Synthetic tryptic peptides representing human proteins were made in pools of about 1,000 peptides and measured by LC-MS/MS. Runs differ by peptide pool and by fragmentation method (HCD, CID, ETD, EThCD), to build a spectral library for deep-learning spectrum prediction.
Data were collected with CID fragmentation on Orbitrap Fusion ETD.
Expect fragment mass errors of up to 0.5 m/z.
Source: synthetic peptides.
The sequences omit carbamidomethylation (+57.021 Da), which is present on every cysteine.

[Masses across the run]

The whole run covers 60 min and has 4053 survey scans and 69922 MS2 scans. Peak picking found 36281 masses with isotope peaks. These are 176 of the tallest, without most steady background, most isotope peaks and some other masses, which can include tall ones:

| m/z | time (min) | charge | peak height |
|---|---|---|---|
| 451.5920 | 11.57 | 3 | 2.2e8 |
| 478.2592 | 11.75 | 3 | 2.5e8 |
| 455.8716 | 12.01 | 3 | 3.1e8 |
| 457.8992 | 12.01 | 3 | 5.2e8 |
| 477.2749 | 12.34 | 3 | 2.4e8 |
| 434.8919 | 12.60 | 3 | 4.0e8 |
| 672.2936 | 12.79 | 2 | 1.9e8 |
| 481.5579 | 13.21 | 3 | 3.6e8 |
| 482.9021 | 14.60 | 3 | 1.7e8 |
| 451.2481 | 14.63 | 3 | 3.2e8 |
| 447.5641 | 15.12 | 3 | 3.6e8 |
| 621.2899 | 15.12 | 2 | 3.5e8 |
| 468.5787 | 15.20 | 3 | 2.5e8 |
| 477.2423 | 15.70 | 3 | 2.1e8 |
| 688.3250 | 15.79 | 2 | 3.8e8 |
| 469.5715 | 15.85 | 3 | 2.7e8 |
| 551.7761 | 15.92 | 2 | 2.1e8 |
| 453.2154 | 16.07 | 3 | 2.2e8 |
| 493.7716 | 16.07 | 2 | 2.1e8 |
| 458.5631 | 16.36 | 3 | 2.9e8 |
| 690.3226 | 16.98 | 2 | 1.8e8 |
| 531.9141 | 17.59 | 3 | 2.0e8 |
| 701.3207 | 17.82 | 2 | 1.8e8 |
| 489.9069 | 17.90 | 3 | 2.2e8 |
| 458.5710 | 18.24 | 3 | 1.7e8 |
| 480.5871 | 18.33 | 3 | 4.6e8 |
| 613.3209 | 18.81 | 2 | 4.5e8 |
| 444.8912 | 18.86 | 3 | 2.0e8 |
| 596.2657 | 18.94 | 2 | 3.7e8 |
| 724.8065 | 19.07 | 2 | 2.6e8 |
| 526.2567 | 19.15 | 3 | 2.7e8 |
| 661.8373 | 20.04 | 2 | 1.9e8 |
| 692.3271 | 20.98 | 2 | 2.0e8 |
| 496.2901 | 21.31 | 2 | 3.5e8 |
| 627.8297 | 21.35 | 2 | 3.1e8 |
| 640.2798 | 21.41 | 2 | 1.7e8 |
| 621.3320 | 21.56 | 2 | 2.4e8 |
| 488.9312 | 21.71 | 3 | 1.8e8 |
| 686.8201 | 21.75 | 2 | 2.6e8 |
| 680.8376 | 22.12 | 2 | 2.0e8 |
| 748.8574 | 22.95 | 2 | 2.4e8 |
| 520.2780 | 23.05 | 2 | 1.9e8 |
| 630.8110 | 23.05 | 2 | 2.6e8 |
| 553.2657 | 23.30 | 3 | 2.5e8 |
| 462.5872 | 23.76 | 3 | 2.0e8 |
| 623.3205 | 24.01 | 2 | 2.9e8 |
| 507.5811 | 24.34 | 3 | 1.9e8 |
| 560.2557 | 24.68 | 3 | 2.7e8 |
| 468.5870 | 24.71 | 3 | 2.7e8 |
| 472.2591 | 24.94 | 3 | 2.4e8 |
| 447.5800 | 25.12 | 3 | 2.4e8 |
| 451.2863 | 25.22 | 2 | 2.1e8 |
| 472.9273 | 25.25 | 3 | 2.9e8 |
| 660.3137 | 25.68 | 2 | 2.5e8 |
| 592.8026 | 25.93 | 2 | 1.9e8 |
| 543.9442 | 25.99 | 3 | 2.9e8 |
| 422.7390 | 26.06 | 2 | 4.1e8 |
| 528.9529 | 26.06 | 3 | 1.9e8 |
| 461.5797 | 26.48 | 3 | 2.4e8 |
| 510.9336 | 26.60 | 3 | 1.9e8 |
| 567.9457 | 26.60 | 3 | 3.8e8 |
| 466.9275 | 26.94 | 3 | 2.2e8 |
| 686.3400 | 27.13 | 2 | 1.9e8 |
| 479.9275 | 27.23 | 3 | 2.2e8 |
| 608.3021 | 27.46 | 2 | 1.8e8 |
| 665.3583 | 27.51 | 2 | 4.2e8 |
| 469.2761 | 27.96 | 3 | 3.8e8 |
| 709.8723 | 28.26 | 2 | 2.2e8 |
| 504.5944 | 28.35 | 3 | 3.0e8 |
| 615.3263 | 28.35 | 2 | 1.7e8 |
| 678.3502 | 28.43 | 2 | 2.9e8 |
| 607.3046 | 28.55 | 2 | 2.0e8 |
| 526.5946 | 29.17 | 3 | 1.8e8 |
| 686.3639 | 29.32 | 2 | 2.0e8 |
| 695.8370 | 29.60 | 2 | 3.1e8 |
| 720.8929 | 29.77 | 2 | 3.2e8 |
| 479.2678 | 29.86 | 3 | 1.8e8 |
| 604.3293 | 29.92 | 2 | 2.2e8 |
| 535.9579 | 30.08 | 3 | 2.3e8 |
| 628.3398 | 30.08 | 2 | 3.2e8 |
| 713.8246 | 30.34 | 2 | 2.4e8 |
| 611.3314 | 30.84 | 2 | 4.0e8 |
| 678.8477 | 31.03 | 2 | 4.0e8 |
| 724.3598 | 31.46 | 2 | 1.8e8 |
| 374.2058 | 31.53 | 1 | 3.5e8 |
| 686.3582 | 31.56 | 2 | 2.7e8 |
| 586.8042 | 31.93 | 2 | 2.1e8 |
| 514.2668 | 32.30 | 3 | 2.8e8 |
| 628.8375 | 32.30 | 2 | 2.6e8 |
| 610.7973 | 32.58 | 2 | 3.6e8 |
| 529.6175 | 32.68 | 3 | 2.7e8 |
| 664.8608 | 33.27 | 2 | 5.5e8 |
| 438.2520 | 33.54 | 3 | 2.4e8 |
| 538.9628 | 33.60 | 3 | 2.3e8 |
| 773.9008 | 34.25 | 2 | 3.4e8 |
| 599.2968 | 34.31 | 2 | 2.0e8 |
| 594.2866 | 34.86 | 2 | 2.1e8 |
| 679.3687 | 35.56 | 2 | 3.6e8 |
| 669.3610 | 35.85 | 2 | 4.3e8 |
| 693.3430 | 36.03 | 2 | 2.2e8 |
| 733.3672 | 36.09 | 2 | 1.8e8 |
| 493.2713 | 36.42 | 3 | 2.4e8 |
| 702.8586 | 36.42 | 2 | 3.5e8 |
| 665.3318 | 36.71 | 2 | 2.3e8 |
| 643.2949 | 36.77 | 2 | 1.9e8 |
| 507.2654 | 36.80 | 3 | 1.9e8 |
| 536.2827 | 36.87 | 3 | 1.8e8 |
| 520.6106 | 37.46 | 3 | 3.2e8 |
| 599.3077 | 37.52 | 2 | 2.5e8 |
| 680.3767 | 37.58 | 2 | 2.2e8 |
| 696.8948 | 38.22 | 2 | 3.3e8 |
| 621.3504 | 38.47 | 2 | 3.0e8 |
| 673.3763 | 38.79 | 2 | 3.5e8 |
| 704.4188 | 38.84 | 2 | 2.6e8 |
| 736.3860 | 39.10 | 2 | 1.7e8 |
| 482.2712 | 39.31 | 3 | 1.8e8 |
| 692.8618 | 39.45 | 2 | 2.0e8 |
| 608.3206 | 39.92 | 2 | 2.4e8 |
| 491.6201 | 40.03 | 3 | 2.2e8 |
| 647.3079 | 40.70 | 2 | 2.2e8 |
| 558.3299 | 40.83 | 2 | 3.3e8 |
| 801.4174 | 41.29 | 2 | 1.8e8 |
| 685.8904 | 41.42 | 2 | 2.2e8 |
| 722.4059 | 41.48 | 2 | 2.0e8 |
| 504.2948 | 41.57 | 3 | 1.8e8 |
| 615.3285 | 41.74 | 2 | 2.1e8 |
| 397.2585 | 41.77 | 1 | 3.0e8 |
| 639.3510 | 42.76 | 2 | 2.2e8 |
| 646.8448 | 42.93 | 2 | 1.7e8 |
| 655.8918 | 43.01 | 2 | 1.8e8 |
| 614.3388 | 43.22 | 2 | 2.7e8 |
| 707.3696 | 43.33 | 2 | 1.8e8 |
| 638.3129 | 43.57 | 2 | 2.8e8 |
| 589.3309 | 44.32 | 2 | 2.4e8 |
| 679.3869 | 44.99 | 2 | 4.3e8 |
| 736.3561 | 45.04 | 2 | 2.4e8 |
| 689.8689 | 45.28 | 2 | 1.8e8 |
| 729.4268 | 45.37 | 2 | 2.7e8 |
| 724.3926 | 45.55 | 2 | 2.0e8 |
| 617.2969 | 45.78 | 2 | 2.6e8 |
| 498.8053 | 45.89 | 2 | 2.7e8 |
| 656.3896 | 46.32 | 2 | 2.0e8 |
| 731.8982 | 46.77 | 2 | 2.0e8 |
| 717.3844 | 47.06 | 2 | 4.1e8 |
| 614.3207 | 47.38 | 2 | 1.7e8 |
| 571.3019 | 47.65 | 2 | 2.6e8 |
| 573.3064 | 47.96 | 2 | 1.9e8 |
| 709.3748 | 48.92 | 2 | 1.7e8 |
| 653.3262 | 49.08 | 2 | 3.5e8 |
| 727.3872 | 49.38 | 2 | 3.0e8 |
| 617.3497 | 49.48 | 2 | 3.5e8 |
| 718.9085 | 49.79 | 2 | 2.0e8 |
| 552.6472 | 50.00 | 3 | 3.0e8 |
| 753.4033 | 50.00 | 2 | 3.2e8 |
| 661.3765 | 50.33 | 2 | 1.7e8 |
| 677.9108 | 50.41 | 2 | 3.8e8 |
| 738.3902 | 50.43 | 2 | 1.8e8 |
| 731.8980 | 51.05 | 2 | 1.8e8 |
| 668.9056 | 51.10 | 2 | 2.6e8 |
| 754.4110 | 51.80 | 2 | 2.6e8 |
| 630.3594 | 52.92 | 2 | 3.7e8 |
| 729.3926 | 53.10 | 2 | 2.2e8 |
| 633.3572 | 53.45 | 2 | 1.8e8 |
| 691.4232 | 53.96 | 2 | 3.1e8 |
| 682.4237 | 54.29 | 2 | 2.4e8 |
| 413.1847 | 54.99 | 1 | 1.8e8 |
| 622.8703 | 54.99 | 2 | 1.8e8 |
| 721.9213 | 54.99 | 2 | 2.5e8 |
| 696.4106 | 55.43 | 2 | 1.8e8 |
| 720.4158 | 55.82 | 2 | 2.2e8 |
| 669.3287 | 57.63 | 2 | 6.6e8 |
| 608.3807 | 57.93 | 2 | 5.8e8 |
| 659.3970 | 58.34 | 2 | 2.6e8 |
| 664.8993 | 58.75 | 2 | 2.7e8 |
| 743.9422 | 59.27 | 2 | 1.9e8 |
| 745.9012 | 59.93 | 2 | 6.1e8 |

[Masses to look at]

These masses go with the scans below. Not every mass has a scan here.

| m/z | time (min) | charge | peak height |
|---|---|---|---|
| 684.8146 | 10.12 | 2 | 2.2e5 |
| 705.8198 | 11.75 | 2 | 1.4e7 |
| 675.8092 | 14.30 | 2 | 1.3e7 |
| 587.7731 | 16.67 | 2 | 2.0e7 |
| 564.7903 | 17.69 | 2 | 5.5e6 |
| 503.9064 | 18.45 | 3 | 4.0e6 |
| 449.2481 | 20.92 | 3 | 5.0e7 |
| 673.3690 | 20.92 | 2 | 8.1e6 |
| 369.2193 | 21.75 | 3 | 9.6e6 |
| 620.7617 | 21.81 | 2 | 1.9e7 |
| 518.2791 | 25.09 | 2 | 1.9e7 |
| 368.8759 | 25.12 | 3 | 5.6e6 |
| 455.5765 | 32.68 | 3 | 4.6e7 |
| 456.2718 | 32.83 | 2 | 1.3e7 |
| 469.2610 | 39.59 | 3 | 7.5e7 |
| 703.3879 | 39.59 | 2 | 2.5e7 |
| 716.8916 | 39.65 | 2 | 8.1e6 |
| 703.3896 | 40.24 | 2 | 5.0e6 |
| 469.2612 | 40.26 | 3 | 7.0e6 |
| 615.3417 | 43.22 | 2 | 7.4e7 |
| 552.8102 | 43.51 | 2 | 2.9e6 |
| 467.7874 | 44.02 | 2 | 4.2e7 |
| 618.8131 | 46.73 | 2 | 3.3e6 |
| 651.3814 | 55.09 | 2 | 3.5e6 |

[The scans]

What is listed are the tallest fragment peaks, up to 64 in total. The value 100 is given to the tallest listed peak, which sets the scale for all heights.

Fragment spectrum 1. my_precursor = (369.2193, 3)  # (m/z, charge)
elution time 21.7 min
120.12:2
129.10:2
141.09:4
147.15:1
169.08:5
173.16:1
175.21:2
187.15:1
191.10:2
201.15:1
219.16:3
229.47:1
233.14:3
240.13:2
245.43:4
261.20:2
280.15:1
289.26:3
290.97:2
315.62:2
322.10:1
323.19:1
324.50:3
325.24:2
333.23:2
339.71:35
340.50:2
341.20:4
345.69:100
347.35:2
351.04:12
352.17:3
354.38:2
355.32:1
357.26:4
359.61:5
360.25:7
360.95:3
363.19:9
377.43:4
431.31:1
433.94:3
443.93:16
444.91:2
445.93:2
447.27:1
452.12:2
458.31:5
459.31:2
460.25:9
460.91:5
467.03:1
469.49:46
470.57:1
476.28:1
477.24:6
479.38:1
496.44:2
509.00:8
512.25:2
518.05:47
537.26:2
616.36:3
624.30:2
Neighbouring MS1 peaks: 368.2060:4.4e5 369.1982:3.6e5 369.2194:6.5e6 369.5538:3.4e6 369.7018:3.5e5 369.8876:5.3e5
Peak labels:
  345.69 y10+++
  518.05 y10++
  469.49 y9++
  460.25 y9-H2O++
  363.19 precursor-H2O+++
  169.08 b2
  458.31 y4
  141.09 a2
  377.43 y7++
  433.94 y8++
  289.26 b6++
  616.36 y6
  459.31 y4 M+1
Best hit: APAIHSAPTIK
Confidence: secure
Runners-up: -

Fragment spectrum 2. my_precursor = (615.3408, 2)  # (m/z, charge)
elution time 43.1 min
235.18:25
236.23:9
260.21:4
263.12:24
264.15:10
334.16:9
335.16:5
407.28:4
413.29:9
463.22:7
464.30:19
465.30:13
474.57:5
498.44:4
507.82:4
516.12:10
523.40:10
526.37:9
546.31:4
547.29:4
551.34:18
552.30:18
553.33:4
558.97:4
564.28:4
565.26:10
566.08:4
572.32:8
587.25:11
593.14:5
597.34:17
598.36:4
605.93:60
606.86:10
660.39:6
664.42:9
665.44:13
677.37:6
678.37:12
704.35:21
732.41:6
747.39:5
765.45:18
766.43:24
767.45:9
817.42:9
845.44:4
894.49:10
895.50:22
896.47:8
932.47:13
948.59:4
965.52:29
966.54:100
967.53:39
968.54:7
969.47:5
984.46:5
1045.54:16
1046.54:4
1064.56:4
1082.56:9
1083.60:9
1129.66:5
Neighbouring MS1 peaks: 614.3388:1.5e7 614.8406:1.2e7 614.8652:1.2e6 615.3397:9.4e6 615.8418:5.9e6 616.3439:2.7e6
Peak labels:
  966.54 b9-H2O
  605.93 precursor-H2O++
  967.53 b9-H2O M+1
  704.35 y6
  1045.54 y9
  932.47 y8
  587.25 y5-H2O
  523.40 y9++
  526.37 b5
  817.42 y7
  413.29 b4
  984.46 b9
  1046.54 y9 M+1
  558.97 y10++
Best hit: LALDIVDEDVK
Confidence: secure
Runners-up: -

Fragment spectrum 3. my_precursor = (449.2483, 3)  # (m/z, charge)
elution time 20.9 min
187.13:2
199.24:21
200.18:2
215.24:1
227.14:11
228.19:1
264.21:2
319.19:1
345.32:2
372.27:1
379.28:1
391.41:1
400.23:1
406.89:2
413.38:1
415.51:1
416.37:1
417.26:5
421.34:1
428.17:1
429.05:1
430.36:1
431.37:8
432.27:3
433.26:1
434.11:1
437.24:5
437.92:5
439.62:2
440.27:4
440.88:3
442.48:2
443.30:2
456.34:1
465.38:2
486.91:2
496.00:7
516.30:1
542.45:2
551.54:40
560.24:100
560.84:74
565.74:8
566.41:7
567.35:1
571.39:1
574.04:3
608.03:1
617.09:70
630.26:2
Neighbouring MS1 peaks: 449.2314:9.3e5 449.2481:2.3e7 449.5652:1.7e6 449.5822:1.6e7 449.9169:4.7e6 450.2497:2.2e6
Peak labels:
  560.24 y10++
  617.09 y11++
  199.24 a2
  227.14 b2
  431.37 y8++
  496.00 y9++
Best hit: IIEEGDKEIATK
Confidence: secure
Runners-up: -

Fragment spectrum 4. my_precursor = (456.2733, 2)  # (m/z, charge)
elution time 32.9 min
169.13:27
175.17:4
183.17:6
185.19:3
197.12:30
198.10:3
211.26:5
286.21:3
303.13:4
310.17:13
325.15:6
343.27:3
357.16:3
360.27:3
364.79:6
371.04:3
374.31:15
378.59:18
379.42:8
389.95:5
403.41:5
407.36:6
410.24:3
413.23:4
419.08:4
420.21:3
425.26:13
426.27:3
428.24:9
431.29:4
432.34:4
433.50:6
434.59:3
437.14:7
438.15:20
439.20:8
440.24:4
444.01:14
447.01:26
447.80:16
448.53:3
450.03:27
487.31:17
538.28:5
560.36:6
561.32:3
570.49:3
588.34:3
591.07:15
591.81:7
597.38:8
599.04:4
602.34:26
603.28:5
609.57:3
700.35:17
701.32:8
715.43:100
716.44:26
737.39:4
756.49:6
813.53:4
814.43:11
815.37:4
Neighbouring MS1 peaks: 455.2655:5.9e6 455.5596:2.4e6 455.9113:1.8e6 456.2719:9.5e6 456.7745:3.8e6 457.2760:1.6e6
Peak labels:
  715.43 y6
  197.12 b2
  169.13 a2
  602.34 y5
  716.44 y6 M+1
  487.31 y4
  374.31 y3
  310.17 b3
  425.26 b4
  814.43 y7
  538.28 b5
  603.28 y5 M+1
  303.13 y2
  175.17 y1
  815.37 y7 M+1
  737.39 b7
  286.21 y2-NH3
  357.16 y3-NH3
  426.27 b4 M+1
Best hit: PVLDLAQR
Confidence: secure
Runners-up: -

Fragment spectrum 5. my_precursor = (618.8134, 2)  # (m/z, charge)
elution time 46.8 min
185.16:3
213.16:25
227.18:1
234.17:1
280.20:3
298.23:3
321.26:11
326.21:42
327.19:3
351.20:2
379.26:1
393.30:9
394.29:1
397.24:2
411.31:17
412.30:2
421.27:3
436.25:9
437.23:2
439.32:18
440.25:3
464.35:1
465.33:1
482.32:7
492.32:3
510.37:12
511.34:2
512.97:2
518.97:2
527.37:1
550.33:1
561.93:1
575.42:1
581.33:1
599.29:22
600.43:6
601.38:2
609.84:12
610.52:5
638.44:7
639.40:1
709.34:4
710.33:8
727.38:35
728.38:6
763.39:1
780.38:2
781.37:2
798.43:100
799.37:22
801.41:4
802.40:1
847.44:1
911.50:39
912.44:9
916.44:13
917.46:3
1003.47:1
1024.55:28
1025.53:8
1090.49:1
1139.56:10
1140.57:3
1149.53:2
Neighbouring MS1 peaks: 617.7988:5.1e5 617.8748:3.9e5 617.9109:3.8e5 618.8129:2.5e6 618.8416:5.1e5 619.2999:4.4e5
Peak labels:
  798.43 y7
  326.21 b3
  911.50 y8
  727.38 y6
  1024.55 y9
  213.16 b2
  599.29 y5
  799.37 y7 M+1
  439.32 b4
  411.31 a4
  916.44 b8
  510.37 b5
  609.84 precursor-H2O++
  321.26 y3
  1139.56 y10
  912.44 y8 M+1
  436.25 y4
  710.33 y6-NH3
  1025.53 y9 M+1
  638.44 b6
  482.32 a5
  728.38 y6 M+1
  600.43 y5 M+1
  709.34 y6-H2O
  801.41 b7
  917.46 b8 M+1
  298.23 a3
  1140.57 y10 M+1
  421.27 b4-H2O
  492.32 b5-H2O
  185.16 a2
  440.25 b4 M+1
  437.23 y4 M+1
  511.34 b5 M+1
  234.17 y2
  802.40 b7 M+1
  639.40 b6 M+1
Best hit: PDLLAQYDSSK
Confidence: secure
Runners-up: -

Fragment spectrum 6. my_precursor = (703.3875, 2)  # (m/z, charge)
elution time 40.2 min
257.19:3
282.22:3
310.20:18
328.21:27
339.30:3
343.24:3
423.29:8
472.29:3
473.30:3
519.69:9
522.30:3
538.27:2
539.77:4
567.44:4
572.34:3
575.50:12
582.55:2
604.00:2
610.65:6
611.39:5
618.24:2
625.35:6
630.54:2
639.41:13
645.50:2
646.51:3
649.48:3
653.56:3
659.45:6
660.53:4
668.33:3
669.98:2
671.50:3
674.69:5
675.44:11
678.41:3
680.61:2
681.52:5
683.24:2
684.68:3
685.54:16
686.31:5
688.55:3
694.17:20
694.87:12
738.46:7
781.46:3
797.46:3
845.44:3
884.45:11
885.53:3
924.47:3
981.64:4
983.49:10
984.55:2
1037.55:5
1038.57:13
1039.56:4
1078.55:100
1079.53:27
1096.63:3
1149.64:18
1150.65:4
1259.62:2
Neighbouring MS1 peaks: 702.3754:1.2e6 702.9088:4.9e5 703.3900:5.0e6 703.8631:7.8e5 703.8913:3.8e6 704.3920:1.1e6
Peak labels:
  1078.55 y9
  328.21 b4
  1079.53 y9 M+1
  694.17 precursor-H2O++
  310.20 b4-H2O
  1149.64 y10
  639.41 y11++
  575.50 y10++
  738.46 y6
  625.35 y5
  539.77 y9++
  1150.65 y10 M+1
  981.64 y8
  924.47 y7
  781.46 b8
  668.33 b7
  257.19 b3
  1259.62 y11-H2O
  538.27 y4
Best hit: GAKAPGWLSYSLR
Confidence: secure
Runners-up: -

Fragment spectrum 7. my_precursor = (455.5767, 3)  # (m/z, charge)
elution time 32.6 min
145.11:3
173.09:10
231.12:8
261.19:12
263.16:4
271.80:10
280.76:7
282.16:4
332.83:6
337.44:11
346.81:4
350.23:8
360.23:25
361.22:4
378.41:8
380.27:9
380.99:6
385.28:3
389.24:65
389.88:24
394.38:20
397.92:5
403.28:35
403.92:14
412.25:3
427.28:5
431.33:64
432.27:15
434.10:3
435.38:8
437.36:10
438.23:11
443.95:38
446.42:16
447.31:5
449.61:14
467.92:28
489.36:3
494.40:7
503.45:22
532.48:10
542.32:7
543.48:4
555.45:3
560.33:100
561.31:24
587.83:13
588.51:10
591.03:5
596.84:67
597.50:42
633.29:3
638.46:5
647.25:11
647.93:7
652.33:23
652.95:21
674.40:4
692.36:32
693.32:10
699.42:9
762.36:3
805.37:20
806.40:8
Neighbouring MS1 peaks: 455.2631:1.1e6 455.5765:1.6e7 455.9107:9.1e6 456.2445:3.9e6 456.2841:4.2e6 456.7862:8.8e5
Peak labels:
  560.33 y5
  596.84 y10++
  431.33 y4
  403.28 b7++
  692.36 b6
  467.92 b8++
  360.23 y3
  561.31 y5 M+1
  503.45 b9++
  394.38 b7-H2O++
  805.37 b7
  432.27 y4 M+1
  449.61 precursor-H2O+++
  587.83 y10-H2O++
  261.19 y2
  647.25 y11++
  337.44 y6++
  693.32 b6 M+1
  532.48 y9++
  173.09 b2
  806.40 b7 M+1
  280.76 y5++
  542.32 y5-H2O
  361.22 y3 M+1
  346.81 b6++
  412.25 b4-H2O
  145.11 a2
Best hit: ATEKDFLEAVNK
Confidence: secure
Runners-up: -

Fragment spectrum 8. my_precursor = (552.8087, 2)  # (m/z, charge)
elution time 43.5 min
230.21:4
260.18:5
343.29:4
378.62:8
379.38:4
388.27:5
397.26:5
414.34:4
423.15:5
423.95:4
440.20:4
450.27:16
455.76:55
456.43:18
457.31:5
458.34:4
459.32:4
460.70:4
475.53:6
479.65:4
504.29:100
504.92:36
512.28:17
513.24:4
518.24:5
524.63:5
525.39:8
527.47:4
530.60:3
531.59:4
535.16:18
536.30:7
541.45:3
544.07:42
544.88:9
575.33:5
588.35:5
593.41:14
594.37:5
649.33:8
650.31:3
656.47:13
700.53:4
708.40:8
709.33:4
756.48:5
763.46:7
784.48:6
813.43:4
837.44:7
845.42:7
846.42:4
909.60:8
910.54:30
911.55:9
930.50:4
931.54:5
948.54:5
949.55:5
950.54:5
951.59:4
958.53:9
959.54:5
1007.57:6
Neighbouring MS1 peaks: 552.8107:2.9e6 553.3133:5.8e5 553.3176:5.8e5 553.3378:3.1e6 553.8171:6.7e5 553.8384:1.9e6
Peak labels:
  504.29 y9++
  544.07 precursor-H2O++
  456.43 y4
  512.28 b5
  593.41 y5
  958.53 b9
  708.40 y6
  649.33 b6
  845.42 b8
  837.44 y7
  1007.57 y9
  397.26 b4
  959.54 b9 M+1
  457.31 y4 M+1
  594.37 y5 M+1
  950.54 y8
  260.18 y2
  846.42 b8 M+1
  513.24 b5 M+1
  709.33 y6 M+1
  930.50 a9
  650.31 b6 M+1
Best hit: PGIEDHPVLK
Confidence: secure
Runners-up: -

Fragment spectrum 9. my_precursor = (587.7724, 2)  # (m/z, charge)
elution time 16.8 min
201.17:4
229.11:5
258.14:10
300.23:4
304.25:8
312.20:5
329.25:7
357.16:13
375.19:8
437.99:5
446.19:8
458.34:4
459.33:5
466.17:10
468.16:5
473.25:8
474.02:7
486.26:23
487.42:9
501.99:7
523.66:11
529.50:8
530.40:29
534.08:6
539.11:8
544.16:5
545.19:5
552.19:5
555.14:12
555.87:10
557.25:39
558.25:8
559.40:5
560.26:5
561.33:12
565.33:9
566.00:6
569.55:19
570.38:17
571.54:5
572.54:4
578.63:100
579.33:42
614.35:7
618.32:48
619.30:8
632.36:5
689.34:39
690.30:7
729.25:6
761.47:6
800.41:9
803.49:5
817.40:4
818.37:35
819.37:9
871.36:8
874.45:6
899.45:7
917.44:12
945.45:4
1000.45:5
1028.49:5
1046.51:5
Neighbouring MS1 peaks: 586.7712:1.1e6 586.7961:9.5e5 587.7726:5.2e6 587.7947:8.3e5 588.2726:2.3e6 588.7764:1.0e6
Peak labels:
  578.63 precursor-H2O++
  618.32 y6
  689.34 y7
  557.25 b6
  818.37 y8
  486.26 b5
  357.16 b4
  561.33 y5
  917.44 y9
  523.66 y10++
  258.14 b3
  487.42 b5 M+1
  819.37 y8 M+1
  800.41 b9 or y8-H2O
  558.25 b6 M+1
  375.19 y3
  871.36 b10
  619.30 y6 M+1
  446.19 y4
  304.25 y2
  690.30 y7 M+1
  614.35 b7
  899.45 y9-H2O
  329.25 a4
  729.25 b8
  544.16 y5-NH3
  459.33 y9++
  468.16 b5-H2O
  1028.49 y10-H2O
  1000.45 b11
  1046.51 y10
Best hit: GAEVEAGDAAER
Confidence: secure
Runners-up: -

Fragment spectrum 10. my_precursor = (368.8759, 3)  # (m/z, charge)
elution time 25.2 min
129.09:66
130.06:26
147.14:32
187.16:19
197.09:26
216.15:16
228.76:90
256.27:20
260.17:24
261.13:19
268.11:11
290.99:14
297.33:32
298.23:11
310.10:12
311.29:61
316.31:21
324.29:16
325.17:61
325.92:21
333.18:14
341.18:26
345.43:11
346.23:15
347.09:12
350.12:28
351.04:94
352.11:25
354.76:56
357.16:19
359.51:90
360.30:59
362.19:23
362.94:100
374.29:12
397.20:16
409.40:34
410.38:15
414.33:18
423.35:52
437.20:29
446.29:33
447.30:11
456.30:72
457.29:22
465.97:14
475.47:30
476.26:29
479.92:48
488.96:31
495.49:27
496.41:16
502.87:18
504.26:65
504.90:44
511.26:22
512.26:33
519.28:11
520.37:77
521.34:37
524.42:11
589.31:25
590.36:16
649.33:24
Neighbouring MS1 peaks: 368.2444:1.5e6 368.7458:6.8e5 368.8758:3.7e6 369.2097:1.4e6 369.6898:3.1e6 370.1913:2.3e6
The same neutral mass as scan 8, in a different charge state, but 18 min earlier. The peaks in common include that scan's b4, b5, b6, y2, y4 and y9++.
Peak labels:
  362.94 precursor-H2O+++
  359.51 y3
  456.30 y4
  129.09 y1-H2O
  504.26 y9++
  325.17 b6++
  354.76 y6++
  423.35 b8++
  479.92 b9++
  512.26 b5
  297.33 y5++
  147.14 y1
  649.33 b6
  260.17 y2
  457.29 y4 M+1
  397.20 b4
  268.11 b3
Best hit: PGIEDHPVLK
Confidence: secure
Runners-up: -

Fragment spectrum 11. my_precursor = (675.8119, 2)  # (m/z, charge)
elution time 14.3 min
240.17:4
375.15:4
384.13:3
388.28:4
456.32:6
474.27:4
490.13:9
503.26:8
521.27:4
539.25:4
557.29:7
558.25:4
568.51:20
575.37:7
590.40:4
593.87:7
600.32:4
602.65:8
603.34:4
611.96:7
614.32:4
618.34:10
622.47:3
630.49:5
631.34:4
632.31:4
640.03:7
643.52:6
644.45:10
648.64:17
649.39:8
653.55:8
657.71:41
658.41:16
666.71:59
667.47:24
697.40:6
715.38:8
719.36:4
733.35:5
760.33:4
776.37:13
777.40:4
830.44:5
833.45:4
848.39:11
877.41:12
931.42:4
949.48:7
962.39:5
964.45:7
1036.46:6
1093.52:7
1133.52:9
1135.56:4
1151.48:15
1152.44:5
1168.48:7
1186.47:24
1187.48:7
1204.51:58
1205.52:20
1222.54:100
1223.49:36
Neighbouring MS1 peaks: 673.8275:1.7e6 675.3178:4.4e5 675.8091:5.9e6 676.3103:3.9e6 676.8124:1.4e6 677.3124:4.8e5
Peak labels: no assignments
Best hit: no reliable match

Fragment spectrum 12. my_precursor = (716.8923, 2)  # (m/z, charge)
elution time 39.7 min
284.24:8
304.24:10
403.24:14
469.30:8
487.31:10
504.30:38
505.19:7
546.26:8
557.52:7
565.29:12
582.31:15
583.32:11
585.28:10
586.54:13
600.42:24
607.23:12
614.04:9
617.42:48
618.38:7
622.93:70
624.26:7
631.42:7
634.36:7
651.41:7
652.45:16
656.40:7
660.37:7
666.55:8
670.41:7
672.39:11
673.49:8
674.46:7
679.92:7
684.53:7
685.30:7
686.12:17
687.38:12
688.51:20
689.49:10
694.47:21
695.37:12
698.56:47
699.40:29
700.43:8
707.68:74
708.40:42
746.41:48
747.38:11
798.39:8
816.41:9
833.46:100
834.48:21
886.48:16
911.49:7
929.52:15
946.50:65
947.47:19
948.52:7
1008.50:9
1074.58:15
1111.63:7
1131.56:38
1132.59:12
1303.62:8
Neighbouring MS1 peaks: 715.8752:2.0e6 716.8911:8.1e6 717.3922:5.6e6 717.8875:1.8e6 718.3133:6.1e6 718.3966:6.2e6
Peak labels:
  833.46 y7
  707.68 precursor-H2O++
  622.93 y11++
  946.50 y8
  746.41 y6
  617.42 y5
  1131.56 y10
  504.30 y4
  600.42 b6
  834.48 y7 M+1
  947.47 y8 M+1
  582.31 b6-H2O
  929.52 b9
  1074.58 y9
  403.24 y3
  687.38 b7
  1132.59 y10 M+1
  747.38 y6 M+1
  304.24 y2
  487.31 b5
  816.41 b8
  614.04 y11-H2O++
  284.24 b3-H2O
  469.30 b5-H2O
  798.39 b8-H2O
  666.55 y12++
  911.49 b9-H2O
  618.38 y5 M+1
  505.19 y4 M+1
  1111.63 b11-H2O
  670.41 b7-NH3
Best hit: TSLGQLSELTVER
Confidence: secure
Runners-up: -

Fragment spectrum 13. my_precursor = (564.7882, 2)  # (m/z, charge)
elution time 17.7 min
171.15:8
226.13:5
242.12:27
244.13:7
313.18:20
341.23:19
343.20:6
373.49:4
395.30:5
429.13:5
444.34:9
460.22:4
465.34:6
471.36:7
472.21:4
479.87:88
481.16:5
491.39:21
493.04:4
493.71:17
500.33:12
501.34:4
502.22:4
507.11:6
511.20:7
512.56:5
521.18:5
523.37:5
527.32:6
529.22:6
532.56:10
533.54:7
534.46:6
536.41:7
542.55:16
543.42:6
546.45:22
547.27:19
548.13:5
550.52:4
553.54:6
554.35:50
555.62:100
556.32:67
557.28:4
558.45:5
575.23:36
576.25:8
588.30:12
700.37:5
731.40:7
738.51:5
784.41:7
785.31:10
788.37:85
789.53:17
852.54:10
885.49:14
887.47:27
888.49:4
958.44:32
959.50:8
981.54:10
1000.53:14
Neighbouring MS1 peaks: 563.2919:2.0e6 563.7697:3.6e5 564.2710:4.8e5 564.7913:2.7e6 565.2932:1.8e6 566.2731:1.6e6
Peak labels:
  555.62 precursor-H2O++
  479.87 y9++
  788.37 y7
  554.35 b6
  575.23 y5
  958.44 y9
  242.12 b3
  887.47 y8
  491.39 b10++
  313.18 a4
  341.23 b4
  789.53 y7 M+1
  981.54 b10
  852.54 b9
  444.34 y8++
  171.15 b2
  959.50 y9 M+1
  576.25 y5 M+1
  536.41 b6-H2O
  731.40 y6
  738.51 b8
  460.22 y4-H2O
  888.49 y8 M+1
Best hit: AVAVGRPSNEE
Confidence: secure
Runners-up: -

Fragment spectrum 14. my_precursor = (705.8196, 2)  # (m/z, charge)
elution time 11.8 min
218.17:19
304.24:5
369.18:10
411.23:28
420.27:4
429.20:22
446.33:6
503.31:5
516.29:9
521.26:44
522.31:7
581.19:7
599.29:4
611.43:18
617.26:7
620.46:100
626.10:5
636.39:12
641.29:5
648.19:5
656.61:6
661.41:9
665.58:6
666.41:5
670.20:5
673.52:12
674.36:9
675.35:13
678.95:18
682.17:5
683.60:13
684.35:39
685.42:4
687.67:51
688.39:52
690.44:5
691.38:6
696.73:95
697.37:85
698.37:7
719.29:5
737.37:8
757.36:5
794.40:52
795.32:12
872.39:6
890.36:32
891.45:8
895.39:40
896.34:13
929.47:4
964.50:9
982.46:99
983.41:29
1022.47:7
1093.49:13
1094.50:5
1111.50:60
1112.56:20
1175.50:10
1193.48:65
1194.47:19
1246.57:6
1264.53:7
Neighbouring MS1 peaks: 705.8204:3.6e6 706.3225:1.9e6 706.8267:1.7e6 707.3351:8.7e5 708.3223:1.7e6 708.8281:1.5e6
Peak labels:
  620.46 y12++
  982.46 y10
  696.73 precursor-H2O++
  1193.48 b11
  1111.50 y11
  794.40 y8
  521.26 y5
  895.39 y9
  890.36 b8
  983.41 y10 M+1
  411.23 b3-H2O
  429.20 b3
  1112.56 y11 M+1
  218.17 y2
  1194.47 b11 M+1
  611.43 y12-H2O++
  1093.49 y11-H2O
  896.34 y9 M+1
  636.39 y6
  795.32 y8 M+1
  369.18 y7++
  1175.50 b11-H2O
  516.29 b4
  674.36 b6
  964.50 y10-H2O
  891.45 b8 M+1
  737.37 y7
  617.26 b5
  1264.53 b12
  522.31 y5 M+1
  872.39 b8-H2O
  1246.57 b12-H2O
  503.31 y5-H2O
  757.36 b7-H2O
  719.29 y7-H2O
  599.29 b5-H2O
  420.27 y4
Best hit: (+42.01)-EKESTGTDTSDAK
Confidence: probable
Runners-up: -

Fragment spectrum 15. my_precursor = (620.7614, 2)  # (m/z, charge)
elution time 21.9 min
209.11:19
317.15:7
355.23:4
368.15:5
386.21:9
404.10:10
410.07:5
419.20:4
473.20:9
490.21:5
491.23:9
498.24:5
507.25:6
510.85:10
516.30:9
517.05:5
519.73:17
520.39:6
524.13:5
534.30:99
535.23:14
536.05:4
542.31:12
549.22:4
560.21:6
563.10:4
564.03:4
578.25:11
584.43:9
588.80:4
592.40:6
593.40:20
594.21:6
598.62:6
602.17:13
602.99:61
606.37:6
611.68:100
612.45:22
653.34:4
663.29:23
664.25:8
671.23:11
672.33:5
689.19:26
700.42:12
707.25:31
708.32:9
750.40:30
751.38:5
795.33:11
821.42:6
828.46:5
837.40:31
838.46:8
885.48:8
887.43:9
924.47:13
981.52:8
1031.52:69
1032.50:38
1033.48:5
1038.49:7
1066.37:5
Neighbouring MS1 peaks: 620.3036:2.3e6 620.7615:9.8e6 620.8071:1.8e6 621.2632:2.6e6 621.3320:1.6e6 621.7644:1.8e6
Peak labels:
  611.68 precursor-H2O++
  534.30 y4
  837.40 y7
  707.25 b8
  750.40 y6
  689.19 b8-H2O
  663.29 y5
  519.73 y10++
  535.23 y4 M+1
  924.47 y8
  578.25 b7
  510.85 y10-H2O++
  404.10 b5
  473.20 b6-H2O
  708.32 b8 M+1
  386.21 b5-H2O
  491.23 b6
  516.30 y4-H2O
  664.25 y5 M+1
  838.46 y7 M+1
  981.52 y9
  317.15 b4
  1038.49 y10
  560.21 b7-H2O
  751.38 y6 M+1
  1066.37 b11
Best hit: DSGGSSSEPFDR
Confidence: secure
Runners-up: -

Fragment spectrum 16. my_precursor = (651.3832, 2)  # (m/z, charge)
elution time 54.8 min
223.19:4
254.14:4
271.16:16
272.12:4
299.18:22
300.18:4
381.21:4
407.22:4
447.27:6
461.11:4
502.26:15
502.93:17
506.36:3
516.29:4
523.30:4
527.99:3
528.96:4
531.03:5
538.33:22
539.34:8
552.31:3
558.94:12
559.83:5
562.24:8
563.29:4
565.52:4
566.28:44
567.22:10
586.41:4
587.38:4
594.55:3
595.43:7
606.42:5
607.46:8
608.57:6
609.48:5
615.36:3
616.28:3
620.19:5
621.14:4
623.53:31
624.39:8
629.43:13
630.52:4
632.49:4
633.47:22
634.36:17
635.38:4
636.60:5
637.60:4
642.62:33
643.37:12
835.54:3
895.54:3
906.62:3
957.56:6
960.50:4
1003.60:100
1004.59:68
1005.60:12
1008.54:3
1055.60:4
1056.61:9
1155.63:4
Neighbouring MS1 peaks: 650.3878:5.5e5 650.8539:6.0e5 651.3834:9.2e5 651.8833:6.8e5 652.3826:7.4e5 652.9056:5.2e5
Peak labels:
  1003.60 y9
  1004.59 y9 M+1
  642.62 precursor-H2O++
  299.18 b3
  271.16 a3
  502.26 y9++
  607.46 y5
  407.22 y3
  1155.63 b11
  506.36 y4
  1008.54 b10
  906.62 y8
  895.54 b9
  835.54 y7
Best hit: ALNPADITVLFK
Confidence: secure
Runners-up: -

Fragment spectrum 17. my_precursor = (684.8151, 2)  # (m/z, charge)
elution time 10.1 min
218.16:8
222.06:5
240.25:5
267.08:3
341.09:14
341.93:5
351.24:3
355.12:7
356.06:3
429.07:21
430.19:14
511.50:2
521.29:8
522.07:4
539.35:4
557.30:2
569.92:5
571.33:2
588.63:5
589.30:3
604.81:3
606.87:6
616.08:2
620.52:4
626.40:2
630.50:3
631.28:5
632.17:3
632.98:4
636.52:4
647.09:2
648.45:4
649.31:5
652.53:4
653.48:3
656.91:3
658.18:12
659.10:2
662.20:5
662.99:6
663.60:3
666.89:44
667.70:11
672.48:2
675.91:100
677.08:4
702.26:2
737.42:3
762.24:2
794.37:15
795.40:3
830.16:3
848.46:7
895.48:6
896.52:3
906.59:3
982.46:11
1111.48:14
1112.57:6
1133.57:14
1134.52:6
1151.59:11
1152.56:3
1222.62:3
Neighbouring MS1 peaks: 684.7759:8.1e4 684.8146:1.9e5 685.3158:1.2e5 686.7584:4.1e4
Compared with scan 14, this peptide measures about 42.01 Da lighter. The peaks in common include that scan's y2, y5, y7, y8, y9, y10 and y11. Moved by the same mass: that scan's b8 to 848.46, b11 to 1151.59.
Peak labels:
  675.91 precursor-H2O++
  794.37 y8
  1133.57 b11-H2O
  1111.48 y11
  982.46 y10
  1151.59 b11
  521.29 y5
  218.16 y2
  848.46 b8
  895.48 y9
  1112.57 y11 M+1
  240.25 b2-H2O
  795.40 y8 M+1
  1152.56 b11 M+1
  896.52 y9 M+1
  737.42 y7
  557.30 b5-H2O
Best hit: EKESTGTDTSDAK
Confidence: secure
Runners-up: -

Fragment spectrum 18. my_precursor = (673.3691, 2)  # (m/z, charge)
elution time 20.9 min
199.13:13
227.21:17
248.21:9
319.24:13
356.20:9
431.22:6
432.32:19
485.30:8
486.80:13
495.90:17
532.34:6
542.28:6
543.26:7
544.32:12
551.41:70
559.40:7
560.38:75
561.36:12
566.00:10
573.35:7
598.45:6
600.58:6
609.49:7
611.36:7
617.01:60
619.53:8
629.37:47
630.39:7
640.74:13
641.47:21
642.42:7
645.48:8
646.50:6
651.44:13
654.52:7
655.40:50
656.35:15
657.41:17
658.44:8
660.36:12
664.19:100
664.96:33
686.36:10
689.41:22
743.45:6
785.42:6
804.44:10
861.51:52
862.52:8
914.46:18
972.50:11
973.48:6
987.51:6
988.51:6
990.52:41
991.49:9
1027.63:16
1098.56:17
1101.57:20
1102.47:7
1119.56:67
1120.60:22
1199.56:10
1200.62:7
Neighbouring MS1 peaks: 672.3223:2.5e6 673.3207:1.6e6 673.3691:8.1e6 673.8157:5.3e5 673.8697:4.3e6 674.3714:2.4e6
Same neutral mass as scan 3, at another charge and at about the same time. Recurring here: scan 3's b2, y8++, y9++, y10++ and y11++.
Peak labels:
  664.19 precursor-H2O++
  560.38 y10++
  551.41 y10-H2O++
  1119.56 y10
  617.01 y11++
  861.51 y8
  990.52 y9
  689.41 y6
  1120.60 y10 M+1
  1101.57 y10-H2O
  432.32 y4
  914.46 b8
  227.21 b2
  495.90 y9++
  657.41 b6
  1098.56 b10
  1027.63 b9
  486.80 y9-H2O++
  319.24 y3
  199.13 a2
  561.36 y5
  544.32 y5-NH3
  972.50 y9-H2O
  1199.56 b11
  804.44 y7
  991.49 y9 M+1
  248.21 y2
  356.20 b3
  658.44 b6 M+1
  485.30 b4
  862.52 y8 M+1
  1200.62 b11 M+1
  543.26 y5-H2O
  431.22 y8++
  785.42 b7
  542.28 b5
Best hit: IIEEGDKEIATK
Confidence: secure
Runners-up: -

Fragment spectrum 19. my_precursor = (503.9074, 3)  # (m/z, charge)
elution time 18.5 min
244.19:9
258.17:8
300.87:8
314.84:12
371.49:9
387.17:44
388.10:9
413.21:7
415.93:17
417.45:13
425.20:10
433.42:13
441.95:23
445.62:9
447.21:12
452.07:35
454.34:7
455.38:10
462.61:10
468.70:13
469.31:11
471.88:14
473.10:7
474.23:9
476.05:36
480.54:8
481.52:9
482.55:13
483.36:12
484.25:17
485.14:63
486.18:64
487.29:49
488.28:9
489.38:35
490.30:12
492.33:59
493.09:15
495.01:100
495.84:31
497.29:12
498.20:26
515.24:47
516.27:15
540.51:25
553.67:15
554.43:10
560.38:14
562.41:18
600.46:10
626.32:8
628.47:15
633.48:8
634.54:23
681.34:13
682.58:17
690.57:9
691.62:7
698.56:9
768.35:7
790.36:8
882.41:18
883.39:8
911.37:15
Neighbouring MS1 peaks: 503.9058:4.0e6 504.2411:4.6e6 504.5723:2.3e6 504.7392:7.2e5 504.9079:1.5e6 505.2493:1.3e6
Peak labels:
  515.24 y4
  387.17 y3
  489.38 b9-H2O++
  634.54 y11++
  441.95 b8++
  882.41 b8
  562.41 b10++
  516.27 y4 M+1
  628.47 y5
  314.84 y5++
  388.10 y3 M+1
  883.39 b8 M+1
  258.17 y4++
  768.35 b7
Best hit: IESHETANLQDD(-18.01)R
Confidence: uncertain
Runners-up: IESHETANLQD(-18.01)DR [uncertain]
These differ only in where the modification sits.

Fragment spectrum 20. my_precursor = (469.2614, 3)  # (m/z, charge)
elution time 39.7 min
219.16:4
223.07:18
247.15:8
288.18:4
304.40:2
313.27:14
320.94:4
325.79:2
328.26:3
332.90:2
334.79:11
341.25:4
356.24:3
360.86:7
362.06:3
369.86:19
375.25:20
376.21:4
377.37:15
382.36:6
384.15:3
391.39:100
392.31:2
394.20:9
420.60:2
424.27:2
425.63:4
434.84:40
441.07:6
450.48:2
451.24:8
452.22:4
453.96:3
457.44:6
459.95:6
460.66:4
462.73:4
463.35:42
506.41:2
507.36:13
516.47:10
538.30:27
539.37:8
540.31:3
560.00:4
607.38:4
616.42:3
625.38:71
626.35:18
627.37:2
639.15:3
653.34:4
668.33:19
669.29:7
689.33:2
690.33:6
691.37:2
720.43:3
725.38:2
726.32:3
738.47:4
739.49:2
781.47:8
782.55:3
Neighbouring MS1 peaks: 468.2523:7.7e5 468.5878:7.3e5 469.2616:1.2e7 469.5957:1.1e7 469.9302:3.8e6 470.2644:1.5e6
The same neutral mass as scan 6, at another charge. Shared peaks include scan 6's b4, b7, b8, y4, y5 and y6.
Peak labels:
  391.39 b8++
  625.38 y5
  434.84 b9++
  538.30 y4
  375.25 y3
  668.33 b7
  369.86 y6++
  626.35 y5 M+1
  313.27 y5++
  507.36 b10-H2O++
  334.79 b7++
  516.47 b10++
  781.47 b8
  539.37 y4 M+1
  669.29 b7 M+1
  376.21 y3 M+1
  462.73 y7++
  288.18 y2
  738.47 y6
  782.55 b8 M+1
  328.26 b4
  739.49 y6 M+1
Best hit: GAKAPGWLSYSLR
Confidence: secure
Runners-up: -

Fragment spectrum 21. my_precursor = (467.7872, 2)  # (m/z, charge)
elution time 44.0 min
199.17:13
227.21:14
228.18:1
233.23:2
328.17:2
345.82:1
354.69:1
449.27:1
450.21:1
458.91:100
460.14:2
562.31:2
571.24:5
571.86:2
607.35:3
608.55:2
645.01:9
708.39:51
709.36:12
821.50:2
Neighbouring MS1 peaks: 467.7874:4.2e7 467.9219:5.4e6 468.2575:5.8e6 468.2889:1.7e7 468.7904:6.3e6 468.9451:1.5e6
Peak labels:
  458.91 precursor-H2O++
  708.39 y6
  227.21 b2
  199.17 a2
  709.36 y6 M+1
  607.35 y5
  328.17 b3
Best hit: LLTFEALK
Confidence: secure
Runners-up: -

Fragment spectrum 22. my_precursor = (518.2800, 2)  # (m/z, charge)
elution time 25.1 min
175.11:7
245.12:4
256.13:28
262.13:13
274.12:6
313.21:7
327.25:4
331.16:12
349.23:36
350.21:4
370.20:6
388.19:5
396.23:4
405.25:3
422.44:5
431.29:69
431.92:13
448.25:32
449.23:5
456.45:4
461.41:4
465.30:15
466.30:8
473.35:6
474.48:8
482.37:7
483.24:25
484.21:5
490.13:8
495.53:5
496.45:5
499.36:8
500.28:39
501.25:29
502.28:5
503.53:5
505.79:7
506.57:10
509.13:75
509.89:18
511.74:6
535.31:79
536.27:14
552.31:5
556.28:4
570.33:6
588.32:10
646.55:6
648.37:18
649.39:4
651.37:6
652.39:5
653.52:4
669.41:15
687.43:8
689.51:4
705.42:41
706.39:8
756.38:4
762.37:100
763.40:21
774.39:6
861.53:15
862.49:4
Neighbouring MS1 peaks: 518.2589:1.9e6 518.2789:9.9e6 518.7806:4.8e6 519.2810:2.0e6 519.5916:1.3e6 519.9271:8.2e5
Peak labels:
  762.37 y8
  535.31 y5
  509.13 precursor-H2O++
  431.29 y9++ or y4-NH3
  705.42 y7
  349.23 y3
  448.25 y4
  256.13 b3-H2O
  483.24 b6-H2O
  763.40 y8 M+1
  648.37 y6
  861.53 y9
  669.41 b8-H2O
  536.27 y5 M+1
  262.13 y2
  331.16 b4
  588.32 b7
  706.39 y7 M+1
  687.43 b8
  313.21 b4-H2O
  774.39 b9
  274.12 b3
  370.20 b5-H2O
  570.33 b7-H2O
  449.23 y4 M+1
  484.21 b6-H2O M+1
  388.19 b5
  649.39 y6 M+1
  862.49 y9 M+1
  756.38 b9-H2O
  350.21 y3 M+1
  245.12 y2-NH3
Best hit: SSVGGLSVSSR
Confidence: secure
Runners-up: -

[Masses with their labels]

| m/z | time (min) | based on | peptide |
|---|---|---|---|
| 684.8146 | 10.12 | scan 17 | EKESTGTDTSDAK |
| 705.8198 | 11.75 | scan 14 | (+42.01)-EKESTGTDTSDAK |
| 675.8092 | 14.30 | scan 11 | unknown |
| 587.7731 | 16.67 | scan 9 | GAEVEAGDAAER |
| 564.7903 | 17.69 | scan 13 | AVAVGRPSNEE |
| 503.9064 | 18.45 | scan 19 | IESHETANLQDD(-18.01)R (site uncertain) |
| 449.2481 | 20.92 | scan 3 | IIEEGDKEIATK |
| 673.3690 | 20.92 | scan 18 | IIEEGDKEIATK |
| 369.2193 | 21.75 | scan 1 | APAIHSAPTIK |
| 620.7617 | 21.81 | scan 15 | DSGGSSSEPFDR |
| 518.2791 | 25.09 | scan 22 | SSVGGLSVSSR |
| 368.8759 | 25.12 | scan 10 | PGIEDHPVLK |
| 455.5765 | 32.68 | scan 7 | ATEKDFLEAVNK |
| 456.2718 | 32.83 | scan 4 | PVLDLAQR |
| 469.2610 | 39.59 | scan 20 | GAKAPGWLSYSLR |
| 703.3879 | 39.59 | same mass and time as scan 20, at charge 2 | GAKAPGWLSYSLR |
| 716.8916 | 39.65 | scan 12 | TSLGQLSELTVER |
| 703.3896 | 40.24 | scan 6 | GAKAPGWLSYSLR |
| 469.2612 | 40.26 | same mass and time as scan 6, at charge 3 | GAKAPGWLSYSLR |
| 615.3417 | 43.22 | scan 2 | LALDIVDEDVK |
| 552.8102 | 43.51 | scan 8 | PGIEDHPVLK |
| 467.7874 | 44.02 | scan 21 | LLTFEALK |
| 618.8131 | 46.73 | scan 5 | PDLLAQYDSSK |
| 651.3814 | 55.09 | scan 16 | ALNPADITVLFK |